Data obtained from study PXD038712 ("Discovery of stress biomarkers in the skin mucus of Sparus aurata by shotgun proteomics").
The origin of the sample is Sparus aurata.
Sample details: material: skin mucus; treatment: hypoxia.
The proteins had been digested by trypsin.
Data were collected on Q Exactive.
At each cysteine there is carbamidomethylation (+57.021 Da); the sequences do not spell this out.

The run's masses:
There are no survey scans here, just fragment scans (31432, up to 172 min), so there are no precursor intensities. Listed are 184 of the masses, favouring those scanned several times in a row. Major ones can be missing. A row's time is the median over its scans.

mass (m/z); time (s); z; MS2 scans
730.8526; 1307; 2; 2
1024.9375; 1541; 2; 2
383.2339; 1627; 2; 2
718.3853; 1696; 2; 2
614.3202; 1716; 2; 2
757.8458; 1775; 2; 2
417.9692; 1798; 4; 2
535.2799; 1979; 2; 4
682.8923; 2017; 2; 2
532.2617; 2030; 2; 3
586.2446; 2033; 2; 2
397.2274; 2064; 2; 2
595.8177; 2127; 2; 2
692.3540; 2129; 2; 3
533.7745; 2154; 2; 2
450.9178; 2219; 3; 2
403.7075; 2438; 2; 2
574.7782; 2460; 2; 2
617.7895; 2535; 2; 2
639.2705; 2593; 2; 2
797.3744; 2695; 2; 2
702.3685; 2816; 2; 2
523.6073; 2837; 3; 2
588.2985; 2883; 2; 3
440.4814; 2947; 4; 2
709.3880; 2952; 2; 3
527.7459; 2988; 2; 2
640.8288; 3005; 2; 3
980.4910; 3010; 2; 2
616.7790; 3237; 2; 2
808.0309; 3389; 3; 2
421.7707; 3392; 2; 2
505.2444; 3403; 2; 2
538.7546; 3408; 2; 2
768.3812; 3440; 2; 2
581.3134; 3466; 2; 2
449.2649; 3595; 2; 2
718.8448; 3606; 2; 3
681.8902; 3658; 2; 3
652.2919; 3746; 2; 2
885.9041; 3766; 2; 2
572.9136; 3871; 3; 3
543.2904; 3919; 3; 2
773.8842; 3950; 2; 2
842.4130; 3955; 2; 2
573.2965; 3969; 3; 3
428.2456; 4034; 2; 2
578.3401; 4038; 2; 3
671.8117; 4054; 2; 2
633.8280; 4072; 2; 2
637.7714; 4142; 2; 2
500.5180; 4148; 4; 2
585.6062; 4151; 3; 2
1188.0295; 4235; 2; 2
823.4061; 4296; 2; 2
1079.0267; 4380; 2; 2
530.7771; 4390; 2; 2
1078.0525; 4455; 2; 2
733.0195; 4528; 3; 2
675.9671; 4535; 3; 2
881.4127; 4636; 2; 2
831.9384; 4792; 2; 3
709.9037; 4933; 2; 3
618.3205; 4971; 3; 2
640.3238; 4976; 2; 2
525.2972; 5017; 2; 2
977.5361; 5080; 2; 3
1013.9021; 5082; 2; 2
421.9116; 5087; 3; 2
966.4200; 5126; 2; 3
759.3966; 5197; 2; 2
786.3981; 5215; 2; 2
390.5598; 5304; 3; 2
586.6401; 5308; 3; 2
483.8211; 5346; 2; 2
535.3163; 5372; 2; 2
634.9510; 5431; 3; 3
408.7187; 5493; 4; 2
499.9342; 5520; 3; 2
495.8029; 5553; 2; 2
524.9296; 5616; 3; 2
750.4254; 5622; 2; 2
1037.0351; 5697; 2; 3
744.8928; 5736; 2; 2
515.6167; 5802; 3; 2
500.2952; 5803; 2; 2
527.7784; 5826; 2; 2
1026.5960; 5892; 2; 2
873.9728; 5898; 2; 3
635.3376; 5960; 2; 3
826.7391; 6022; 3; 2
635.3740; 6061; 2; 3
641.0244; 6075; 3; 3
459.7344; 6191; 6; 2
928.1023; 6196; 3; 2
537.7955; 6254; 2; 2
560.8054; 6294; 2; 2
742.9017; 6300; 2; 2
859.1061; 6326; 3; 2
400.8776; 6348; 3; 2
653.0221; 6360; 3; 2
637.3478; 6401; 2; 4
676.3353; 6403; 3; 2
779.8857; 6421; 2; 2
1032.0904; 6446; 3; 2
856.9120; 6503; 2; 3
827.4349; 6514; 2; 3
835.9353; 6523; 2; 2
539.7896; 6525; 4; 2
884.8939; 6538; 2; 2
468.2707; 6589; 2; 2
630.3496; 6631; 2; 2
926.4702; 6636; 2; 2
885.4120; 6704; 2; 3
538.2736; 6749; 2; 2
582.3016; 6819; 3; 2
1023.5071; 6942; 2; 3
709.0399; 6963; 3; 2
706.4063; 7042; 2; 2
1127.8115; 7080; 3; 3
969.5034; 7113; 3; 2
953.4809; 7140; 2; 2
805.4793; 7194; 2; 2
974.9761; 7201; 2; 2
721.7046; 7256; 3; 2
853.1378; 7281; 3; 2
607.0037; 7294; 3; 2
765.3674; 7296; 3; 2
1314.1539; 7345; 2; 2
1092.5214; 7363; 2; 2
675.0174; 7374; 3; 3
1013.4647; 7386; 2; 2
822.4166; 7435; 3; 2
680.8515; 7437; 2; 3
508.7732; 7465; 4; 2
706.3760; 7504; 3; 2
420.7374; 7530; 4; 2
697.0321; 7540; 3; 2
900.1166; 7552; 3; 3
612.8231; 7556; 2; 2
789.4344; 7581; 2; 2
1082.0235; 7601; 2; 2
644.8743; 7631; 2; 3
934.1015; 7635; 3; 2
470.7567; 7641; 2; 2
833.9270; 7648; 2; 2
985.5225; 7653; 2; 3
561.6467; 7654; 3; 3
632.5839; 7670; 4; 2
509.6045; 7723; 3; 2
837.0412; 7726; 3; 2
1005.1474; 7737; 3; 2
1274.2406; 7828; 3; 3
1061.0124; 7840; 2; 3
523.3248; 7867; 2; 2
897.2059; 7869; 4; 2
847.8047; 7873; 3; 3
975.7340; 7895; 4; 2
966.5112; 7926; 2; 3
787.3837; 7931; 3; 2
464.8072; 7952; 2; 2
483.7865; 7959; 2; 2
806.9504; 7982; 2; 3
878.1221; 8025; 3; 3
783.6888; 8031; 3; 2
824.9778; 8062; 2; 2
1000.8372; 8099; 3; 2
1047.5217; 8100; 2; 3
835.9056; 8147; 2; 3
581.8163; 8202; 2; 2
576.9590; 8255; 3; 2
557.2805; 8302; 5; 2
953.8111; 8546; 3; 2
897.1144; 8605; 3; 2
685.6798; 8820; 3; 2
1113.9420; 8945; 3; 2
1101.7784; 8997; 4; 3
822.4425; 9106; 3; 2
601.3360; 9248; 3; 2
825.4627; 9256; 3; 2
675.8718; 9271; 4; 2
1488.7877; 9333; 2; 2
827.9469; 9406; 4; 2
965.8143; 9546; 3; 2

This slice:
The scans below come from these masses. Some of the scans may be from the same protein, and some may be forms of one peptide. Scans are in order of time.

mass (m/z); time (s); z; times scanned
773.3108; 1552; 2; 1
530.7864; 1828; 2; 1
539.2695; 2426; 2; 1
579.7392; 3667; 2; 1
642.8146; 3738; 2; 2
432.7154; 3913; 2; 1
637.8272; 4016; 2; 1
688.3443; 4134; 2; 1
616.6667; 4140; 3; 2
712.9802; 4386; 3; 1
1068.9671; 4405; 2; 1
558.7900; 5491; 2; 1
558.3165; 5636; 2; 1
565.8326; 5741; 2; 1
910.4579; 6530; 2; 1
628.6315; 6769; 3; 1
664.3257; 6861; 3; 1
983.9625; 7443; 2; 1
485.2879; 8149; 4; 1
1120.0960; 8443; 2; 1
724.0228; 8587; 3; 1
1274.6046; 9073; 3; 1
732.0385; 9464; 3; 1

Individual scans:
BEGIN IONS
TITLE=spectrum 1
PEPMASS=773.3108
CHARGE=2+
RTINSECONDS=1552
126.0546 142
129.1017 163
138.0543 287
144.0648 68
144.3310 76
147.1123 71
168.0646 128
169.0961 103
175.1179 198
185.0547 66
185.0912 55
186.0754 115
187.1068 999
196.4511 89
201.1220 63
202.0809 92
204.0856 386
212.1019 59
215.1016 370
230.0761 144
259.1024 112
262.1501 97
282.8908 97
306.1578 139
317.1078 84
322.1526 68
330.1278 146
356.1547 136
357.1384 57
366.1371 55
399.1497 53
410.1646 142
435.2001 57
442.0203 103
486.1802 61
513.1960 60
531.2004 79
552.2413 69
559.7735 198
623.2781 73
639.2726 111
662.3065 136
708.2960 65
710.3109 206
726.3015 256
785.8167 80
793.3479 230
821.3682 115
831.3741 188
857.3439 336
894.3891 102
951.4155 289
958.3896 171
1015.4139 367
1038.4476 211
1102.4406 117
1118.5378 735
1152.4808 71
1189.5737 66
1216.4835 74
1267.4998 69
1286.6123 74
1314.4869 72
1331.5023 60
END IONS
Peak labels:
y1 175.1179
a2 187.1068
b2 215.1016
int(NSG) 259.1024
int(DNS) 317.1078
y2 322.1526
b3 330.1278
b5-H2O 513.1960
b5 531.2004
y4 552.2413
y5 639.2726
y6-CH4SO 662.3065
y6-H2O 708.2960
y6 726.3015
y7-CH4SO 793.3479
y7 857.3439
y8-CH4SO 894.3891
y9-CH4SO 951.4155
y8 958.3896
y9 1015.4139
y10-CH4SO 1038.4476
y10 1102.4406
y11-CH4SO 1152.4808
y11 1216.4835
y12-NH3 1314.4869
y12 1331.5023
Putative peptide: DVDNSGTMSSTEM(ox)R - medium, 75% or DVDNSGTM(ox)SSTEMR - very low, 25%
Source protein: Calpain-2 catalytic subunit (CAPN2, A0A671TE09)

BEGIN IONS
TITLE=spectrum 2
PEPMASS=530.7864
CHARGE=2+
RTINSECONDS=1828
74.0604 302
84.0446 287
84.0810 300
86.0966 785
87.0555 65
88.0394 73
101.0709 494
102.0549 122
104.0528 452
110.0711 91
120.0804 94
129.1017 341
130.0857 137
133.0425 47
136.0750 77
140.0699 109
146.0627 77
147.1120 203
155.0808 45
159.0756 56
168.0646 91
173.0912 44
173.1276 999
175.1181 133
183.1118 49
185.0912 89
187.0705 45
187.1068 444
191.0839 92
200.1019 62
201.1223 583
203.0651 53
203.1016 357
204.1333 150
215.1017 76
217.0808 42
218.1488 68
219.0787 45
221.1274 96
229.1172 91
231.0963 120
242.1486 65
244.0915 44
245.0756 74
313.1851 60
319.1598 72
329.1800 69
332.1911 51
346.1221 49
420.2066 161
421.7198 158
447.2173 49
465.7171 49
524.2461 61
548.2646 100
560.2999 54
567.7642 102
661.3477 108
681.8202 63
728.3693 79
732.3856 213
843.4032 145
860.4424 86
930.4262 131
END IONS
Peak labels:
immonium T 74.0604
immonium Q-NH3 84.0446
immonium K-NH3 84.0810
immonium L/I 86.0966
immonium D 88.0394
immonium Q 101.0709
y1-H2O 129.1017
y1-NH3 130.0857
y1 147.1120
a2 173.1276
b2-H2O 183.1118
y2-NH3 187.1068
int(QA) 200.1019
b2 201.1223
y2 204.1333
int(TD) 217.0808
int(LQ) 242.1486
int(LQA) 313.1851
y3 319.1598
b3 329.1800
y4 420.2066
y8-H2O 2+ 421.7198
y5 548.2646
y6 661.3477
y7 732.3856
y8 860.4424
Putative peptide: SLQALQTDGK - high, 99%
Source protein: Vacuolar protein-sorting-associated protein 25 (VPS25, A0A671YDV4)
Probable co-eluting peptide: TEDLSDEDKLDNAK/3 at m/z 531.58, with y2 218.1488, b2 231.0963, y3 332.1911, b3 346.1221, y4 447.2173, y5 560.2999

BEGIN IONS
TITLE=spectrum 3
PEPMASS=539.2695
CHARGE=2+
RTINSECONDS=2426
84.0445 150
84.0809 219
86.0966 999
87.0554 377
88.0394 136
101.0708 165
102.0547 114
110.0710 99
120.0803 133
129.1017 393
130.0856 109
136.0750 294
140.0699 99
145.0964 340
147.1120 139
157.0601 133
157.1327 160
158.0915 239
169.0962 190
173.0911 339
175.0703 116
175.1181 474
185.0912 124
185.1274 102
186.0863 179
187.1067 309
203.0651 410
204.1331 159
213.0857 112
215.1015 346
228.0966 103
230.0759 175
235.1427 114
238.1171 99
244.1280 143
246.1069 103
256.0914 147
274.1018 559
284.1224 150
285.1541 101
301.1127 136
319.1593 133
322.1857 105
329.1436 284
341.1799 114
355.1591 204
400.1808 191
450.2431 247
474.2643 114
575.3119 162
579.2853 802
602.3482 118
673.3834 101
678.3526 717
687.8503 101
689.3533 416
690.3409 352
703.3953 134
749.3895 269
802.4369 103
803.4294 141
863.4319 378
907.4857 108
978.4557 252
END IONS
Peak labels:
immonium E-H2O 84.0445
immonium N 87.0554
immonium D 88.0394
immonium Q 101.0708
immonium E 102.0547
immonium F 120.0803
y1-NH3 158.0915
y1 175.1181
a2 187.1067
b2 215.1015
int(NAV) 285.1541
int(DNA) 301.1127
y2 322.1857
b3 329.1436
b4 400.1808
y3 450.2431
y4 579.2853
y5 678.3526
y6 749.3895
y7 863.4319
y8 978.4557
Putative peptide: VDNAVEQFR - high, 99%
Source protein: Glycogen debranching enzyme (AGL, A0A671UFB2)

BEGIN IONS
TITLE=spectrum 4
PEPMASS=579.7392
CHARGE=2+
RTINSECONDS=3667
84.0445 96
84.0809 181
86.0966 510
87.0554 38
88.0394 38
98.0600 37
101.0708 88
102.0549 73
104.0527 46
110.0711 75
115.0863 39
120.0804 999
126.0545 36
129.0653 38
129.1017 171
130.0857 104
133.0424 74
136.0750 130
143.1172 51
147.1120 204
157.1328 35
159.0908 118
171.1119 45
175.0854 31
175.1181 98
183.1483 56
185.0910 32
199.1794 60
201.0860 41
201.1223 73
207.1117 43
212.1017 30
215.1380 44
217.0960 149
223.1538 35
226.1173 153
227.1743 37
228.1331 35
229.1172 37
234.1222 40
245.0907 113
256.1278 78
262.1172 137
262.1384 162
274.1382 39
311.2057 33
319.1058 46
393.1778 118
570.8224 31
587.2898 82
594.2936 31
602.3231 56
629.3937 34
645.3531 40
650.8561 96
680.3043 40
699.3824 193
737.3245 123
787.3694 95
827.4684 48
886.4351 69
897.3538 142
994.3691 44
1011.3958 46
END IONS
Peak labels:
immonium K-NH3 84.0809
immonium N 87.0554
immonium D 88.0394
immonium M 104.0527
immonium F 120.0804
y1-H2O 129.1017
y1-NH3 130.0857
immonium C(cam) 133.0424
y1 147.1120
immonium W 159.0908
a2 234.1222
b2-NH3 245.0907
b2 262.1172
y2 262.1384
int(CGT) 319.1058
y3 393.1778
y5 680.3043
y6 737.3245
y7 897.3538
y8 1011.3958
Putative peptide: FNCGTWMDK - high, 99%
Source protein: Glycogen debranching enzyme (AGL, A0A671UFB2)

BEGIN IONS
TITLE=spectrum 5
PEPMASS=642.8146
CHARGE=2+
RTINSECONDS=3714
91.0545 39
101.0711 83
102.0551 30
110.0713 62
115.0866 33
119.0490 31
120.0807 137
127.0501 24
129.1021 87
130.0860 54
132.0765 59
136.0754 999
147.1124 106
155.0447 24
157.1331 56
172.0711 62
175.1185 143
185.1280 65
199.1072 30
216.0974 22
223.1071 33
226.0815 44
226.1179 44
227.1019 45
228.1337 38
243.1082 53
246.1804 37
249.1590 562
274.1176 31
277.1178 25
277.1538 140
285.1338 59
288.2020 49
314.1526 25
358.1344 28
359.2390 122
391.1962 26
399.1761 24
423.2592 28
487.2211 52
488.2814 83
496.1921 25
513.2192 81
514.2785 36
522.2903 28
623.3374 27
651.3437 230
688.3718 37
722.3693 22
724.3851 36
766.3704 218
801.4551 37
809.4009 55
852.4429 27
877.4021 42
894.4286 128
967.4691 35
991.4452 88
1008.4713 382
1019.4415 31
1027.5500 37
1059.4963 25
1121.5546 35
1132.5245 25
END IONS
Peak labels:
immonium Q 101.0711
immonium E 102.0551
immonium Y 136.0754
int(AL-CO) 157.1331
y1 175.1185
int(AL) 185.1280
int(LN) 228.1337
int(NQ) 243.1082
a2 249.1590
b2 277.1538
y2 288.2020
int(NQD) 358.1344
y3 359.2390
b3 391.1962
y4 488.2814
y5 651.3437
y6 766.3704
y7-NH3 877.4021
y7 894.4286
y8-NH3 991.4452
y8 1008.4713
y9 1121.5546
Putative peptide: YLNQDYEALR - high, 99%
Source protein: Calpain-2 catalytic subunit (CAPN2, A0A671TE09)
Probable co-eluting peptide: GNFDQTAEYIK/2 at m/z 643.31, with y1 147.1124, b2 172.0711, y3 423.2592, y5 623.3374, y6 724.3851, y7 852.4429, y8 967.4691

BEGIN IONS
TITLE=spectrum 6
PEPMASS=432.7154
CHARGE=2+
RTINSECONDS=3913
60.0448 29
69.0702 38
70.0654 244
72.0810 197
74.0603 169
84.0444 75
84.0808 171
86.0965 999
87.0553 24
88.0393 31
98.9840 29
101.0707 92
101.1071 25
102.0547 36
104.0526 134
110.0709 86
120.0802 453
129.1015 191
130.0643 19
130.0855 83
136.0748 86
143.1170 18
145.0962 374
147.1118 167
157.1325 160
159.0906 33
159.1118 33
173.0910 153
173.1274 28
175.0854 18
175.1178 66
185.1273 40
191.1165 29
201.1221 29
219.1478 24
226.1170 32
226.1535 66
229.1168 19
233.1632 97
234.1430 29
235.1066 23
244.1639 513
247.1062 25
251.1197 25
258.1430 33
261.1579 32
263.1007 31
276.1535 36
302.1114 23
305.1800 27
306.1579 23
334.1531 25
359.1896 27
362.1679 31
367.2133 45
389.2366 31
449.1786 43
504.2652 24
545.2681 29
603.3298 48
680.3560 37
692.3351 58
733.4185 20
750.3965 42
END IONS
Peak labels:
immonium P 70.0654
a1 74.0603
immonium K-NH3 84.0808
immonium D 88.0393
immonium K 101.1071
immonium F 120.0802
y1-H2O 129.1015
y1-NH3 130.0855
a2 145.0962
y1 147.1118
immonium W 159.0906
b2 173.0910
y2-H2O 226.1535
y2 244.1639
y3 359.1896
int(FWD) 449.1786
y4 545.2681
y5 692.3351
Putative peptide: TAFWDPK - high, 99%
Source protein: Glycogen debranching enzyme (AGL, A0A671UFB2)

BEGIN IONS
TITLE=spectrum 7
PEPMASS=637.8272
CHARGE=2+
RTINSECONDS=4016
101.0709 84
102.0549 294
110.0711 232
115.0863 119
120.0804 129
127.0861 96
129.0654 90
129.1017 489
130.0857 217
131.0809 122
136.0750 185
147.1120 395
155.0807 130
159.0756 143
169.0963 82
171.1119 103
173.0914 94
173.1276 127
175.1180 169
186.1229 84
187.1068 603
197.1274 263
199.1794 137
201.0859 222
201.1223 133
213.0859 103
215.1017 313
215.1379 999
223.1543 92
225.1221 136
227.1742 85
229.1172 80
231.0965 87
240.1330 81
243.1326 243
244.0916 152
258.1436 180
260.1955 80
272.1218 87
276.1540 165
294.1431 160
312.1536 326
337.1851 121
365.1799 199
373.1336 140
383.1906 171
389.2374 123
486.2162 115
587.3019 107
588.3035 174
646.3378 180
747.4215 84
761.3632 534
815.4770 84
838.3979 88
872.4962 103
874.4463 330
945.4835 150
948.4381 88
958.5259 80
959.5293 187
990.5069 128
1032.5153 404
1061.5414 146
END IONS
Peak labels:
immonium Q 101.0709
a1 102.0549
y1-H2O 129.1017
y1-NH3 130.0857
int(SA-CO) 131.0809
y1 147.1120
int(SA) 159.0756
int(LS-CO) 173.1276
int(LS) 201.1223
a2 215.1379
b2-H2O 225.1221
int(LD) 229.1172
b2 243.1326
int(DQ) 244.0916
y2-H2O 258.1436
y2 276.1540
b3-H2O 312.1536
int(DQE) 373.1336
b4-H2O 383.1906
y3 389.2374
int(LDQE) 486.2162
y5 646.3378
y6 761.3632
y7 874.4463
y8 945.4835
y9 1032.5153
Putative peptide: ELSALDQEIEK - high, 99%
Source protein: 1-phosphatidylinositol 4,5-bisphosphate phosphodiesterase (PLCB3, A0A671Z142)

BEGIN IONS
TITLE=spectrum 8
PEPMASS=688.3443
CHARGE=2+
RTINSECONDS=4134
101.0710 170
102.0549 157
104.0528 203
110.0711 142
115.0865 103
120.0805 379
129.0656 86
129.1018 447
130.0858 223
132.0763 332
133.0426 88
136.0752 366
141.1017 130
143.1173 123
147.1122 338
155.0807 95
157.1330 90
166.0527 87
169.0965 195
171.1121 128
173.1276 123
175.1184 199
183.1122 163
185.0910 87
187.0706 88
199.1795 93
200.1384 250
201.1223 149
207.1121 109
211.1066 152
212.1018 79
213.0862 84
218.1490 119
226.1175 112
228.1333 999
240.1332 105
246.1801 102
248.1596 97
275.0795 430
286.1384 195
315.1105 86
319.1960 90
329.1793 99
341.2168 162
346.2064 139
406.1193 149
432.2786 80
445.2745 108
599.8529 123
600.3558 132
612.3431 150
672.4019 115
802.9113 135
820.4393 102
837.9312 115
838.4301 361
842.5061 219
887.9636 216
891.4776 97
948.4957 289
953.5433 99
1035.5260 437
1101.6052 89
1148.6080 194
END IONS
Peak labels:
immonium Q 101.0710
immonium M 104.0528
y1-H2O 129.1018
y1-NH3 130.0858
immonium C(cam) 133.0426
y1 147.1122
y2-H2O 200.1384
y2-NH3 201.1223
y2 218.1490
b2 275.0795
y3-NH3 329.1793
y3 346.2064
b3 406.1193
y4 445.2745
y6 672.4019
y8 842.5061
y9-NH3 953.5433
y10 1101.6052
Putative peptide: NCMQGLNLVQAK - high, 99%
Source protein: Large ribosomal subunit protein bL12m (MRPL12, A0A671YZ22)
Probable co-eluting peptide: INLSGAESTALATK/2 at m/z 688.37, with b2 228.1333, y2 248.1596, y3 319.1960, b3 341.2168, y4 432.2786, y8 820.4393, y9 891.4776, y10 948.4957, y11 1035.5260, y12 1148.6080

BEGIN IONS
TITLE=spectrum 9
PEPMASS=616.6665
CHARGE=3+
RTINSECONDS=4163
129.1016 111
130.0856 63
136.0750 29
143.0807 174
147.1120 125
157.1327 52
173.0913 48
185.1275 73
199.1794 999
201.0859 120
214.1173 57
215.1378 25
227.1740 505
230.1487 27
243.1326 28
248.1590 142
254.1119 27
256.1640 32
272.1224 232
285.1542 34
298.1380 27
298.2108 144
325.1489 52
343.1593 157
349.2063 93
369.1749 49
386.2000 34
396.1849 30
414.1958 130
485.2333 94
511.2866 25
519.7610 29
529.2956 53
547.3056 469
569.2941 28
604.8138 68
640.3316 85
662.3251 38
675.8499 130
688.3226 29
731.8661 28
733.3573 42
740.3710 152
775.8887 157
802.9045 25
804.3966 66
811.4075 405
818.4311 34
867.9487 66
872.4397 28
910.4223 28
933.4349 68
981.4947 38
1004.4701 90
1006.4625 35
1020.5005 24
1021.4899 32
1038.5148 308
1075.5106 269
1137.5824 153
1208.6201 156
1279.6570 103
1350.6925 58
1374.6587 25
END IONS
Peak labels: nothing assigned
Putative peptide: no confident match

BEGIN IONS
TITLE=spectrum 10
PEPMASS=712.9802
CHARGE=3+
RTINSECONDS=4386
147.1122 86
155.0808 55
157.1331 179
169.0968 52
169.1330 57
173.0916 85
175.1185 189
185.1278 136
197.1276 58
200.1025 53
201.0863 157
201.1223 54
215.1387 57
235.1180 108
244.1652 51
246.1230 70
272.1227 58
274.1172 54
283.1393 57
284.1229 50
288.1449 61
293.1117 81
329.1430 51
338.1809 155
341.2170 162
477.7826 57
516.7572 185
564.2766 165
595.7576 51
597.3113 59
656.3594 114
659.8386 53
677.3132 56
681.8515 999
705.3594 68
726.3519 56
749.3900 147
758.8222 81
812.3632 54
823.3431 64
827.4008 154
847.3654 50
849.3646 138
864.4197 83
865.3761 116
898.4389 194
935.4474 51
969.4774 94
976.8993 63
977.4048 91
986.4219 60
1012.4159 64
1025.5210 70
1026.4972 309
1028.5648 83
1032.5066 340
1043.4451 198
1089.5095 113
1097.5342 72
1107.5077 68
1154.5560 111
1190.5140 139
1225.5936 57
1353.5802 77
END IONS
Peak labels:
a2 157.1331
y1 175.1185
b2 185.1278
y11 2+ 595.7576
y6 677.3132
y13 2+ 758.8222
y14 2+ 823.3431
y8 849.3646
y17 2+ 976.8993
y17 2+ M+1 977.4048
y9 986.4219
y18 2+ 1012.4159
y10 1043.4451
y11 1190.5140
y12 1353.5802
Putative peptide: IAGSYEYYFGHGDTEQSGR - high, 99%
Source protein: Glycogen debranching enzyme (AGL, A0A671UFB2)

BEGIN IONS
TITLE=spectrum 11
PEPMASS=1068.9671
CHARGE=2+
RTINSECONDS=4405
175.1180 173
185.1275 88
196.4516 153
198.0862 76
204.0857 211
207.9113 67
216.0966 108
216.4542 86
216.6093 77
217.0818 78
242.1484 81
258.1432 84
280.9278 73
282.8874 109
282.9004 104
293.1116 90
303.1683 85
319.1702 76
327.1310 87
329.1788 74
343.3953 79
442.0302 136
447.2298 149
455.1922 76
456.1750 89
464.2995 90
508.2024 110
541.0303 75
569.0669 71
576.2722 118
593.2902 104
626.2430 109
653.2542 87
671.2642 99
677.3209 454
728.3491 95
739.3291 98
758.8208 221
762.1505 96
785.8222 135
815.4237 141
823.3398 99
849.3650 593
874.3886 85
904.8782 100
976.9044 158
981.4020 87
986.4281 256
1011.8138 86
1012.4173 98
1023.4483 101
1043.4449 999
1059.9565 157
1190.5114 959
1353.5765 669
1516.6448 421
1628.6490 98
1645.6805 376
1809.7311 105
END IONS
Same neutral mass as scan 10, in a different charge state and at about the same time. Shared peaks include scan 10's y9, y10, y11, y12, y13 2+, y14 2+, y17 2+ and y18 2+.
Peak labels:
y1 175.1180
b2 185.1275
int(QS-H2O) 198.0862
int(QS) 216.0966
int(DT) 217.0818
b3 242.1484
int(YE) 293.1116
y3 319.1702
int(YY) 327.1310
b4 329.1788
y4 447.2298
int(YEY) 456.1750
y5 576.2722
y6 677.3209
y13 2+ 758.8208
y14 2+ 823.3398
y8 849.3650
y15 2+ 904.8782
y17 2+ 976.9044
y9 986.4281
y18 2+ 1012.4173
y10 1043.4449
precursor-H2O 2+ 1059.9565
y11 1190.5114
y12 1353.5765
y13 1516.6448
y14-NH3 1628.6490
y14 1645.6805
Putative peptide: IAGSYEYYFGHGDTEQSGR - high, 99%
Source protein: Glycogen debranching enzyme (AGL, A0A671UFB2)

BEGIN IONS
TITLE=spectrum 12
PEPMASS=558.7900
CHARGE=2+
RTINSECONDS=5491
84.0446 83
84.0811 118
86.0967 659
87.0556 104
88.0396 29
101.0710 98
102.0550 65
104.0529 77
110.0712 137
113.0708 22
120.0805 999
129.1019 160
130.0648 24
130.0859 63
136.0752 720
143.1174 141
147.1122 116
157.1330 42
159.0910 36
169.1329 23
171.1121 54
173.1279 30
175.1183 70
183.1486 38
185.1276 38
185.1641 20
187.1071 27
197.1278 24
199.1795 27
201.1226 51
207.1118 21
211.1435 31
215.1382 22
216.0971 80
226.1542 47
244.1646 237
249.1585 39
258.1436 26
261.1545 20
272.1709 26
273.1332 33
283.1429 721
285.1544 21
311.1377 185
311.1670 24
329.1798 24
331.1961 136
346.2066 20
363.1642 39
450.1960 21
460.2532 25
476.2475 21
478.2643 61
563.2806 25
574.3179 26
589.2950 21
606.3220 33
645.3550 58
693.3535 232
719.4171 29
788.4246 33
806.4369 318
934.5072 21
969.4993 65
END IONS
Peak labels:
immonium Q-NH3 84.0446
immonium K-NH3 84.0811
immonium L/I 86.0967
immonium Q 101.0710
immonium F 120.0805
y1-H2O 129.1019
y1-NH3 130.0859
immonium Y 136.0752
y1 147.1122
int(LS-CO) 173.1279
int(LS) 201.1226
int(SQ) 216.0971
y2-H2O 226.1542
y2 244.1646
a2 283.1429
b2 311.1377
int(LSQ) 329.1798
y3 331.1961
int(SQF) 363.1642
int(SQFS) 450.1960
y4-H2O 460.2532
y8-H2O 2+ 476.2475
y4 478.2643
y5-NH3 589.2950
y5 606.3220
y6 693.3535
y7-H2O 788.4246
y7 806.4369
y8 969.4993
Putative peptide: FYLSQFSPK - high, 99%
Source protein: Glycogen debranching enzyme (AGL, A0A671UFB2)

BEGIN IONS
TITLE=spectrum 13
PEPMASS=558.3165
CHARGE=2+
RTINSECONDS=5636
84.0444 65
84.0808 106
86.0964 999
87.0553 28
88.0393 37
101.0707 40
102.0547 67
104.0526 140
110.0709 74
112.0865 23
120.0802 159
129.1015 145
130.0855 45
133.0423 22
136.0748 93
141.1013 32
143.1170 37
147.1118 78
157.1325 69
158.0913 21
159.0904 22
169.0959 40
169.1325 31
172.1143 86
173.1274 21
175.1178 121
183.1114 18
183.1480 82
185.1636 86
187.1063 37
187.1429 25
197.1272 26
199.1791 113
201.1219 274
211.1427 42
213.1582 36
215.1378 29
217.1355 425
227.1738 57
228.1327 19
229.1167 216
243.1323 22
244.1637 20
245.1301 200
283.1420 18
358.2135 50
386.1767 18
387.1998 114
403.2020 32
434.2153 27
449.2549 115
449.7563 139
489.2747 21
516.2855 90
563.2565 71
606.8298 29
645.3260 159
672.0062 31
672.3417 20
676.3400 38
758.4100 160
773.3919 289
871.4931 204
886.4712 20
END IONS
Peak labels:
immonium E-H2O 84.0444
immonium L/I 86.0964
immonium N 87.0553
immonium E 102.0547
immonium M 104.0526
immonium R-NH3 112.0865
y1-NH3 158.0913
y1 175.1178
int(IL-CO) 199.1791
int(LE-CO) 215.1378
a2 217.1355
int(IL) 227.1738
int(IN) 228.1327
int(LE) 243.1323
b2 245.1301
b3 358.2135
y3-NH3 386.1767
y3 403.2020
y4 516.2855
y5 645.3260
y6 758.4100
y7 871.4931
Putative peptide: MILLEINNR - high, 99%
Source protein: Arp2/3 complex 34 kDa subunit (ARPC2, A0A671WW86)

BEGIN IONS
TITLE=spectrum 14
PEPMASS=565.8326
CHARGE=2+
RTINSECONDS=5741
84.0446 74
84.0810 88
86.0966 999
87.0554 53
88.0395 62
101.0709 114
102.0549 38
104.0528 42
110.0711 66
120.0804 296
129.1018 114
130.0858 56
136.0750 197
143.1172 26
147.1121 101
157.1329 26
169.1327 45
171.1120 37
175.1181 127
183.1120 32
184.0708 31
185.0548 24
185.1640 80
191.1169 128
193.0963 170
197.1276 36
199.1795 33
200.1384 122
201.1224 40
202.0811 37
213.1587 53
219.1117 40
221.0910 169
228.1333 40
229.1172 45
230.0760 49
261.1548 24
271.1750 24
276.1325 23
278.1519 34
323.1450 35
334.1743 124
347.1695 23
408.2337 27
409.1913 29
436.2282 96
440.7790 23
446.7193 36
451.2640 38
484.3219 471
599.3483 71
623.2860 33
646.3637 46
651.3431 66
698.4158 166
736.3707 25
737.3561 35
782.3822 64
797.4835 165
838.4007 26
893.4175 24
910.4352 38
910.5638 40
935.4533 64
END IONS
Peak labels:
immonium L/I 86.0966
immonium D 88.0395
immonium Y 136.0750
int(PV-CO) 169.1327
y1 175.1181
int(IV-CO) 185.1640
a2 193.0963
int(PV) 197.1276
int(IV) 213.1587
b2 221.0910
y2-NH3 271.1750
b3 334.1743
y4 484.3219
y5 599.3483
y6 698.4158
y7 797.4835
y8 910.5638
Putative peptide: GYIVVDPVLR - high, 99%
Source protein: Glycogen debranching enzyme (AGL, A0A671UFB2)
Probable co-eluting peptide: AFQMAEYLR/2 at m/z 564.78, with b2 219.1117, b3 347.1695, y3 451.2640, y5 651.3431, y6 782.3822, y7 910.4352

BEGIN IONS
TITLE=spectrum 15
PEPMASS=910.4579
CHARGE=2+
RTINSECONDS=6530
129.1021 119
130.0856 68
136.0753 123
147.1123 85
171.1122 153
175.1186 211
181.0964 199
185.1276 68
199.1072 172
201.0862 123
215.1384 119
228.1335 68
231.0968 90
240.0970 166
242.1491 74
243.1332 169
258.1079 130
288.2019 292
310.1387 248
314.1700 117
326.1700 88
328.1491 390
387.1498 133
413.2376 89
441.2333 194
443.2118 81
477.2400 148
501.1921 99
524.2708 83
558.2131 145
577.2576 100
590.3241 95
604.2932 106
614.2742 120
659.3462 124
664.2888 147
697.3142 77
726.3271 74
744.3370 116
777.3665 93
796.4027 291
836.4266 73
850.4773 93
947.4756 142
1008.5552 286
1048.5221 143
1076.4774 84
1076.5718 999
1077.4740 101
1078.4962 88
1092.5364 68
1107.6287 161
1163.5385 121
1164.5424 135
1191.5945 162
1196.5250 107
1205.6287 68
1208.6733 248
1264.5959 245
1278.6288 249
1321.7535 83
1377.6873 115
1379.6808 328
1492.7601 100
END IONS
Peak labels:
a2 171.1122
y1 175.1186
b2-H2O 181.0964
b2 199.1072
int(LT) 215.1384
int(TE) 231.0968
int(EL) 243.1332
b3-H2O 310.1387
b3 328.1491
a4 413.2376
b4 441.2333
y5 477.2400
b5-H2O 524.2708
y6 590.3241
b7-H2O 726.3271
b7 744.3370
y8 850.4773
y10 1076.5718
y11 1191.5945
y12 1278.6288
y13 1379.6808
y14 1492.7601
Putative peptide: PTELTSDPEFIISGASR - high, 99%
Source protein: Calpain-2 catalytic subunit (CAPN2, A0A671TE09)

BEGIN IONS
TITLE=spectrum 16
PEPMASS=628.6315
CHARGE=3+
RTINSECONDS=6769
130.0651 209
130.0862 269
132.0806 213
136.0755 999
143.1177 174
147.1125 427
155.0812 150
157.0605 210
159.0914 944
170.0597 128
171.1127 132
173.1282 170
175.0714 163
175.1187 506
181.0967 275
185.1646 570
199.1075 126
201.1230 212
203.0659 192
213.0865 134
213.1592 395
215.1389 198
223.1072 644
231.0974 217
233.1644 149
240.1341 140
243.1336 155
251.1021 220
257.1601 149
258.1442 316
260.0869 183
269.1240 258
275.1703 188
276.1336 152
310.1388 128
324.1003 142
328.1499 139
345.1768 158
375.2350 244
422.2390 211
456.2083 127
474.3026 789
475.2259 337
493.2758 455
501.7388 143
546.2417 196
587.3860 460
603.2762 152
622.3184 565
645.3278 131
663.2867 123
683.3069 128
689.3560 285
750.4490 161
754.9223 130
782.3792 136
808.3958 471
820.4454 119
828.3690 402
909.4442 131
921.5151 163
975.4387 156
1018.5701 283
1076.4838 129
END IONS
Peak labels:
y1-NH3 130.0862
y1 147.1125
immonium W 159.0914
a2 175.0714
b2 203.0659
y2-H2O 257.1601
y2-NH3 258.1442
b3 260.0869
y2 275.1703
y3 422.2390
int(KPDD) 456.2083
y4 493.2758
y5 622.3184
y11-H2O 2+ 683.3069
y6 808.3958
b8 828.3690
y7 909.4442
b9 975.4387
b10 1076.4838
Putative peptide: SDGIKPDDFTWEAFQK - high, 99%
Source protein: 1-phosphatidylinositol 4,5-bisphosphate phosphodiesterase (PLCB3, A0A671Z142)
Probable co-eluting peptide: VIYCPTEPGNYIVSIR/3 at m/z 627.66, with y1 175.1187, b2 213.1592, y3 375.2350, y4 474.3026, y5 587.3860, y6 750.4490, y8 921.5151, y9 1018.5701

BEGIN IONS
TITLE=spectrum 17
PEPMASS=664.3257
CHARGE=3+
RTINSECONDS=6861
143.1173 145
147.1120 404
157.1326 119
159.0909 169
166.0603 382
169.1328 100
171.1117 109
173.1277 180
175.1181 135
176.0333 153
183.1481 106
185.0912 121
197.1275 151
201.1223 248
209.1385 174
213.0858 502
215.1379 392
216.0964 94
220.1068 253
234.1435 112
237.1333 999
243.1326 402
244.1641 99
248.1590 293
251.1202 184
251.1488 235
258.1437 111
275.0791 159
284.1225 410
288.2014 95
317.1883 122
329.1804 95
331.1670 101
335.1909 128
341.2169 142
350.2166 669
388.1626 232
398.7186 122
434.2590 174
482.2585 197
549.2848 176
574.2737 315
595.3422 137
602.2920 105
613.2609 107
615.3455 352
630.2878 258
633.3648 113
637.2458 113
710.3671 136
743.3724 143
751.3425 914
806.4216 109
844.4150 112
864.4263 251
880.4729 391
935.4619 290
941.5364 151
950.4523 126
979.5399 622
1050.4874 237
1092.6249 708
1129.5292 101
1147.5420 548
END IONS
Peak labels:
y1 147.1120
a2 215.1379
b2 243.1326
y2 248.1590
int(PDA) 284.1225
int(NLT) 329.1804
int(ICN) 388.1626
y4 434.2590
y5 549.2848
y11 2+ 574.2737
a5 602.2920
b5-NH3 613.2609
b5 630.2878
b6 743.3724
y7 751.3425
b7 844.4150
y8 864.4263
y9 935.4619
y10 1050.4874
y11-H2O 1129.5292
y11 1147.5420
Putative peptide: LEICNLTPDALSDDSVTK - high, 99%
Source protein: Calpain-2 catalytic subunit (CAPN2, A0A671TE09)

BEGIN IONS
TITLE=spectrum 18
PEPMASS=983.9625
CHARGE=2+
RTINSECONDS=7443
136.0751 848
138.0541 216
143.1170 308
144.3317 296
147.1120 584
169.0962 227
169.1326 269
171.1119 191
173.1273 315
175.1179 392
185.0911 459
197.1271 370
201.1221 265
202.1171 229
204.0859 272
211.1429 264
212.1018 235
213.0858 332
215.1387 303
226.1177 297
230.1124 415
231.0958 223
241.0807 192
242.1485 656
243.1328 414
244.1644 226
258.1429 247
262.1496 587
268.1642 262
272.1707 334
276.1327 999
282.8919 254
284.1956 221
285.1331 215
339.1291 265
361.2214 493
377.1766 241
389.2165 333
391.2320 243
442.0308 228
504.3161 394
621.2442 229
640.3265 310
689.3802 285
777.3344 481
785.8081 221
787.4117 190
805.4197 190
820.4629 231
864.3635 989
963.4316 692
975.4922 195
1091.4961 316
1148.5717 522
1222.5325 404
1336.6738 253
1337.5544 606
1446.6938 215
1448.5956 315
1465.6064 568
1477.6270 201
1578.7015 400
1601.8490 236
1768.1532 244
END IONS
Peak labels:
y1 175.1179
int(AGL) 242.1485
y2 262.1496
b3 276.1327
int(GLL) 284.1956
a4 361.2214
y3 377.1766
b4 389.2165
y5 621.2442
y7 777.3344
y8 864.3635
y9 963.4316
y10 1091.4961
y11 1222.5325
y12 1337.5544
y13-NH3 1448.5956
y13 1465.6064
y14 1578.7015
Putative peptide: FAGLLQDMQVSGVEDDSR - high, 99%
Source protein: C-type lectin domain containing 16A (CLEC16A, A0A671XVN5)

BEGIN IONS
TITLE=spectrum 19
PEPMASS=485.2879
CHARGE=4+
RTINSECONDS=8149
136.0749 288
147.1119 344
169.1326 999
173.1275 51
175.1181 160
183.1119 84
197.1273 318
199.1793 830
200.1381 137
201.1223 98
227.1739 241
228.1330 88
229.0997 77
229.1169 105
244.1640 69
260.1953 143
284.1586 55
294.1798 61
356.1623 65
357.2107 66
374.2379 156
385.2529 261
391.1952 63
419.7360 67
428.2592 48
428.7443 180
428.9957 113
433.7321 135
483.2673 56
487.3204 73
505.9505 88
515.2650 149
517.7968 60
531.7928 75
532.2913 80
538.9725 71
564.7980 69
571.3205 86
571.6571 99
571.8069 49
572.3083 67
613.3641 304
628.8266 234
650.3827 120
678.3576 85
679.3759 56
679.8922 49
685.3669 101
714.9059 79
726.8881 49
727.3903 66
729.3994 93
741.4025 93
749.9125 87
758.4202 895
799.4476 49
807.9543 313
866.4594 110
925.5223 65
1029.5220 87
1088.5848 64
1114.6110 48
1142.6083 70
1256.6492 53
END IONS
Peak labels:
immonium Y 136.0749
y1 147.1119
int(PV-CO) 169.1326
int(PV) 197.1273
a2 199.1793
int(IN-CO) 200.1381
b2 227.1739
int(IN) 228.1330
y4 2+ 244.1640
y2 260.1953
int(PVS) 284.1586
y3-NH3 357.2107
y3 374.2379
int(YIN) 391.1952
int(SAIR) 428.2592
y15 4+ 428.7443
y15 4+ M+1 428.9957
y4 487.3204
y13 3+ 505.9505
y14 3+ 538.9725
y15 3+ 571.3205
y15 3+ M+1 571.6571
y5 650.3827
y12 2+ 714.9059
y13-NH3 2+ 749.9125
y13 2+ 758.4202
y14-NH3 2+ 799.4476
y14 2+ 807.9543
y9 1088.5848
Putative peptide: ILPVSAIRPGFHYINLK - high, 99%
Source protein: 1-phosphatidylinositol 4,5-bisphosphate phosphodiesterase (PLCB3, A0A671Z142)

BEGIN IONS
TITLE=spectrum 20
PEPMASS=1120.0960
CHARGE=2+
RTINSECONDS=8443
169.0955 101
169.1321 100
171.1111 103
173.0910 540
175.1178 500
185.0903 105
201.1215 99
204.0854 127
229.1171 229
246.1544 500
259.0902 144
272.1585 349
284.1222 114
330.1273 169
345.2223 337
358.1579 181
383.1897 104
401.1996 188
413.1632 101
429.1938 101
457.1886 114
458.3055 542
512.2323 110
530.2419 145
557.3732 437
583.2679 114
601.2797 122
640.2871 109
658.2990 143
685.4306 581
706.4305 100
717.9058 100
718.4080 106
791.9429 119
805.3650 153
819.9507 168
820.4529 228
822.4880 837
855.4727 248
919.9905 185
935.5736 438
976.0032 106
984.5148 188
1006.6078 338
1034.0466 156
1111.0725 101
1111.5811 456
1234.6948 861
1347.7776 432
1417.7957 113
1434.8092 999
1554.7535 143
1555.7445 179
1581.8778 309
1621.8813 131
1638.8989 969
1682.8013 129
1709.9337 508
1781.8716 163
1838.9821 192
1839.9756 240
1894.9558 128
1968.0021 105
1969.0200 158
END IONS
Peak labels:
int(AV) 171.1111
b2 173.0910
y1 175.1178
int(SL) 201.1215
int(VE) 229.1171
y2 246.1544
int(EE) 259.0902
b3 272.1585
int(EEA) 330.1273
y3 345.2223
int(VEE) 358.1579
b4-H2O 383.1897
b4 401.1996
int(AVEE) 429.1938
y4 458.3055
b5-H2O 512.2323
b5 530.2419
y5 557.3732
b6-H2O 583.2679
b6 601.2797
b7-H2O 640.2871
b7 658.2990
y6 685.4306
y13 2+ 717.9058
y13 2+ M+1 718.4080
b8 805.3650
y15 2+ 819.9507
y15 2+ M+1 820.4529
y7 822.4880
y16 2+ 855.4727
y17 2+ 919.9905
y8 935.5736
y18-NH3 2+ 976.0032
y18 2+ 984.5148
y9 1006.6078
y19 2+ 1034.0466
precursor-H2O 2+ 1111.0725
precursor-NH3 2+ 1111.5811
y11 1234.6948
y12 1347.7776
y13 1434.8092
b15 1554.7535
b15 M+1 1555.7445
y14 1581.8778
y15-NH3 1621.8813
y15 1638.8989
b16 1682.8013
y16 1709.9337
b17 1781.8716
y17 1838.9821
y17 M+1 1839.9756
b18 1894.9558
y18 1968.0021
y18 M+1 1969.0200
Putative peptide: TAVEEAGFSLNNALHQVLVAR - high, 99%
Source protein: Calpain-2 catalytic subunit (CAPN2, A0A671TE09)

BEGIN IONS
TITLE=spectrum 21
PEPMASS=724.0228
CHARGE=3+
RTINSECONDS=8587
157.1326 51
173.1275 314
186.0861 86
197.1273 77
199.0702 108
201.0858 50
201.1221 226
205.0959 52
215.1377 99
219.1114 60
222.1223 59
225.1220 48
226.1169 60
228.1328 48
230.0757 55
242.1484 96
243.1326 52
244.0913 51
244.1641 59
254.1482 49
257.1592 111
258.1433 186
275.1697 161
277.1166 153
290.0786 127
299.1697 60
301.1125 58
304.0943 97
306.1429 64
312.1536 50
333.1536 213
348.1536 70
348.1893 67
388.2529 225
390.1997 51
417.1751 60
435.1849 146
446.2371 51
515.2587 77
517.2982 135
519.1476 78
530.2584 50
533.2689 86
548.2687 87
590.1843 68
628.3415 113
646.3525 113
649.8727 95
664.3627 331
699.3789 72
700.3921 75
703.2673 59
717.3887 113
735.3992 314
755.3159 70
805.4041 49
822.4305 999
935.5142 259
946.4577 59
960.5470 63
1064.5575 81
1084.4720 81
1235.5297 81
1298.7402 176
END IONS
Peak labels:
a2 173.1275
int(GQ) 186.0861
b2 201.1221
int(FG) 205.0959
int(EI-CO) 215.1377
int(AF) 219.1114
int(EI-H2O) 225.1220
int(GGD) 230.0757
int(QL) 242.1484
int(EI) 243.1326
y2-H2O 257.1592
y2-NH3 258.1433
y2 275.1697
int(FE) 277.1166
int(CE) 290.0786
int(GQL) 299.1697
int(AGGD) 301.1125
int(SAF) 306.1429
int(FGQ) 333.1536
int(AFE) 348.1536
b3 348.1893
y3 388.2529
int(FEL) 390.1997
int(SAFE) 435.1849
int(LFGQ) 446.2371
b5-H2O 515.2587
y4 517.2982
b5 533.2689
b6-H2O 628.3415
b6 646.3525
y5 664.3627
b7-H2O 699.3789
b7 717.3887
y6 735.3992
y7-NH3 805.4041
y7 822.4305
y8 935.5142
b10 946.4577
y9 1064.5575
b12 1235.5297
Putative peptide: SLFGQLAGGDCEISAFELQK - high, 99%
Source protein: Calpain-2 catalytic subunit (CAPN2, A0A671TE09)

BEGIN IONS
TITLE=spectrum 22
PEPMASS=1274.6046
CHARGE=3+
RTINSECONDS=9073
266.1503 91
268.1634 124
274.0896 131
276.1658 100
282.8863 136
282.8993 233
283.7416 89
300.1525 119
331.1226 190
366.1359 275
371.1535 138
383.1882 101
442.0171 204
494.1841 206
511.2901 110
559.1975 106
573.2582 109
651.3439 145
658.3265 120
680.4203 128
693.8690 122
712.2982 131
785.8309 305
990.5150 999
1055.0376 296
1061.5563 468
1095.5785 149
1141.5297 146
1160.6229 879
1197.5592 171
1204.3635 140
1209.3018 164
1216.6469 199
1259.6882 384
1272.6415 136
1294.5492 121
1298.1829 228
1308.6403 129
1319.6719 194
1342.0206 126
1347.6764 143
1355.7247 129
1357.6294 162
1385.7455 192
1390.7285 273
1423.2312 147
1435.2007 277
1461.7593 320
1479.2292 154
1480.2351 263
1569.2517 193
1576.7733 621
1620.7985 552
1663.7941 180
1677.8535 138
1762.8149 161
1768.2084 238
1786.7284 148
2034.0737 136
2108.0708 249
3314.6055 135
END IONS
Peak labels:
int(VAP) 268.1634
b5 494.1841
y5 651.3439
y8 990.5150
y9 1061.5563
y19 2+ 1095.5785
y10 1160.6229
y11 1259.6882
y12 1390.7285
y24 2+ 1435.2007
y13 1461.7593
y26 2+ 1576.7733
y28 2+ 1663.7941
b15 1786.7284
y18 2034.0737
Putative peptide: DSYGASSPWCDYQLRPNFTIAMVVAPELFTVER selected as M+2 - medium, 70% or DSYGASSPWCDYQ(deam)LRPNFTIAMVVAPELFTVER selected as M+1 - very low, 10% or DSYGASSPWCDYQLRPN(deam)FTIAMVVAPELFTVER selected as M+1 - very low, 5%
Source protein: Glycogen debranching enzyme (AGL, A0A671UFB2)

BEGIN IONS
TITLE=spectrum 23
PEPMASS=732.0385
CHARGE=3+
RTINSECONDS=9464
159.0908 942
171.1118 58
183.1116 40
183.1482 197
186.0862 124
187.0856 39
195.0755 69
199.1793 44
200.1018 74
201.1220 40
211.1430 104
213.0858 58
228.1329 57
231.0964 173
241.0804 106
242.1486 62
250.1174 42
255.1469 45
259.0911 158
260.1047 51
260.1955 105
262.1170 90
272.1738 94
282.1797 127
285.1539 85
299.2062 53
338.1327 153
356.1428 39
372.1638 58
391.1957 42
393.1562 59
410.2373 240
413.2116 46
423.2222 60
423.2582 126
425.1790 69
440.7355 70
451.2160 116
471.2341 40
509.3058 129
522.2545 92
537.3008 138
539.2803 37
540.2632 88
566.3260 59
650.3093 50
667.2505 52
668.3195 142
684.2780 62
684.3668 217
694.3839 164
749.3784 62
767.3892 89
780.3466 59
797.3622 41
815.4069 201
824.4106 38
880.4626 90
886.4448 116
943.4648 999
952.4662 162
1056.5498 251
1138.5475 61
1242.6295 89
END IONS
Peak labels:
immonium W 159.0908
int(LG) 171.1118
int(PL-CO) 183.1482
int(GQ) 186.0862
int(AQ) 200.1018
int(PL) 211.1430
int(QV) 228.1329
a2 231.0964
b2-H2O 241.0804
int(LGA) 242.1486
b2 259.0911
int(GAM) 260.1047
y2 260.1955
int(FN) 262.1170
int(PLA) 282.1797
int(QVG) 285.1539
b3-H2O 338.1327
b3 356.1428
int(GQW) 372.1638
int(NYL) 391.1957
int(MFN) 393.1562
int(PLAQ) 410.2373
int(QVGQ) 413.2116
y3 423.2582
int(FNY) 425.1790
b4-H2O 451.2160
int(VGQW) 471.2341
int(PLAQV) 509.3058
b5-H2O 522.2545
y4 537.3008
b5 540.2632
int(PLAQVG) 566.3260
b6-H2O 650.3093
b6 668.3195
y5 684.3668
b7-H2O 749.3784
b7 767.3892
y6 815.4069
b8 824.4106
y7 886.4448
y8 943.4648
b9 952.4662
y9 1056.5498
b10 1138.5475
y10 1242.6295
Putative peptide: EEPLAQVGQWLGAMFNYLK - high, 99%
Source protein: Glycogen debranching enzyme (AGL, A0A671UFB2)

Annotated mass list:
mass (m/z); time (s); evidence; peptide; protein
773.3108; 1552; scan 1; DVDNSGTMSSTEM(ox)R (site uncertain); CAPN2
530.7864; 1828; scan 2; SLQALQTDGK; VPS25
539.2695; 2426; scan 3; VDNAVEQFR; AGL
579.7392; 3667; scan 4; FNCGTWMDK; AGL
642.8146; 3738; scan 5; YLNQDYEALR; CAPN2
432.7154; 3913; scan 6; TAFWDPK; AGL
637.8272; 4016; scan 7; ELSALDQEIEK; PLCB3
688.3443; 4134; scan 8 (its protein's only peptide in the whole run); NCMQGLNLVQAK; MRPL12 (rests on one peptide)
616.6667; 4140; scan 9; no label; -
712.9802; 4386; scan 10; IAGSYEYYFGHGDTEQSGR; AGL
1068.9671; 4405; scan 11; IAGSYEYYFGHGDTEQSGR; AGL
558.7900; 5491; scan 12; FYLSQFSPK; AGL
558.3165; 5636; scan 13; MILLEINNR; ARPC2
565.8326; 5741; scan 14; GYIVVDPVLR; AGL
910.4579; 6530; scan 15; PTELTSDPEFIISGASR; CAPN2
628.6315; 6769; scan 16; SDGIKPDDFTWEAFQK; PLCB3
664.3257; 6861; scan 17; LEICNLTPDALSDDSVTK; CAPN2
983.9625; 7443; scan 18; FAGLLQDMQVSGVEDDSR; CLEC16A
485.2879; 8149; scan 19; ILPVSAIRPGFHYINLK; PLCB3
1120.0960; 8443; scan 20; TAVEEAGFSLNNALHQVLVAR; CAPN2
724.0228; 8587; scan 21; SLFGQLAGGDCEISAFELQK; CAPN2
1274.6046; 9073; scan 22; DSYGASSPWCDYQLRPNFTIAMVVAPELFTVER selected as M+2 (uncertain); AGL
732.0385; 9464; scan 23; EEPLAQVGQWLGAMFNYLK; AGL

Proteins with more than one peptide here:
- Scans 1, 5, 15, 17, 20 and 21: 6 peptides of Calpain-2 catalytic subunit (CAPN2, A0A671TE09). These scans cover residues 27-36, 78-94, 339-356, 533-552 and 612-646 of its 691 residues.
- Scans 3, 4, 6, 10, 11, 12, 14, 22 and 23: 8 peptides of Glycogen debranching enzyme (AGL, A0A671UFB2). These scans cover residues 95-123, 315-323, 759-765, 875-883, 988-1006, 1264-1272 and 1374-1406 of its 1542 residues.
- Scans 7, 16 and 19: 3 peptides of 1-phosphatidylinositol 4,5-bisphosphate phosphodiesterase (PLCB3, A0A671Z142). These scans cover residues 202-217, 789-805 and 1009-1019 of its 1262 residues.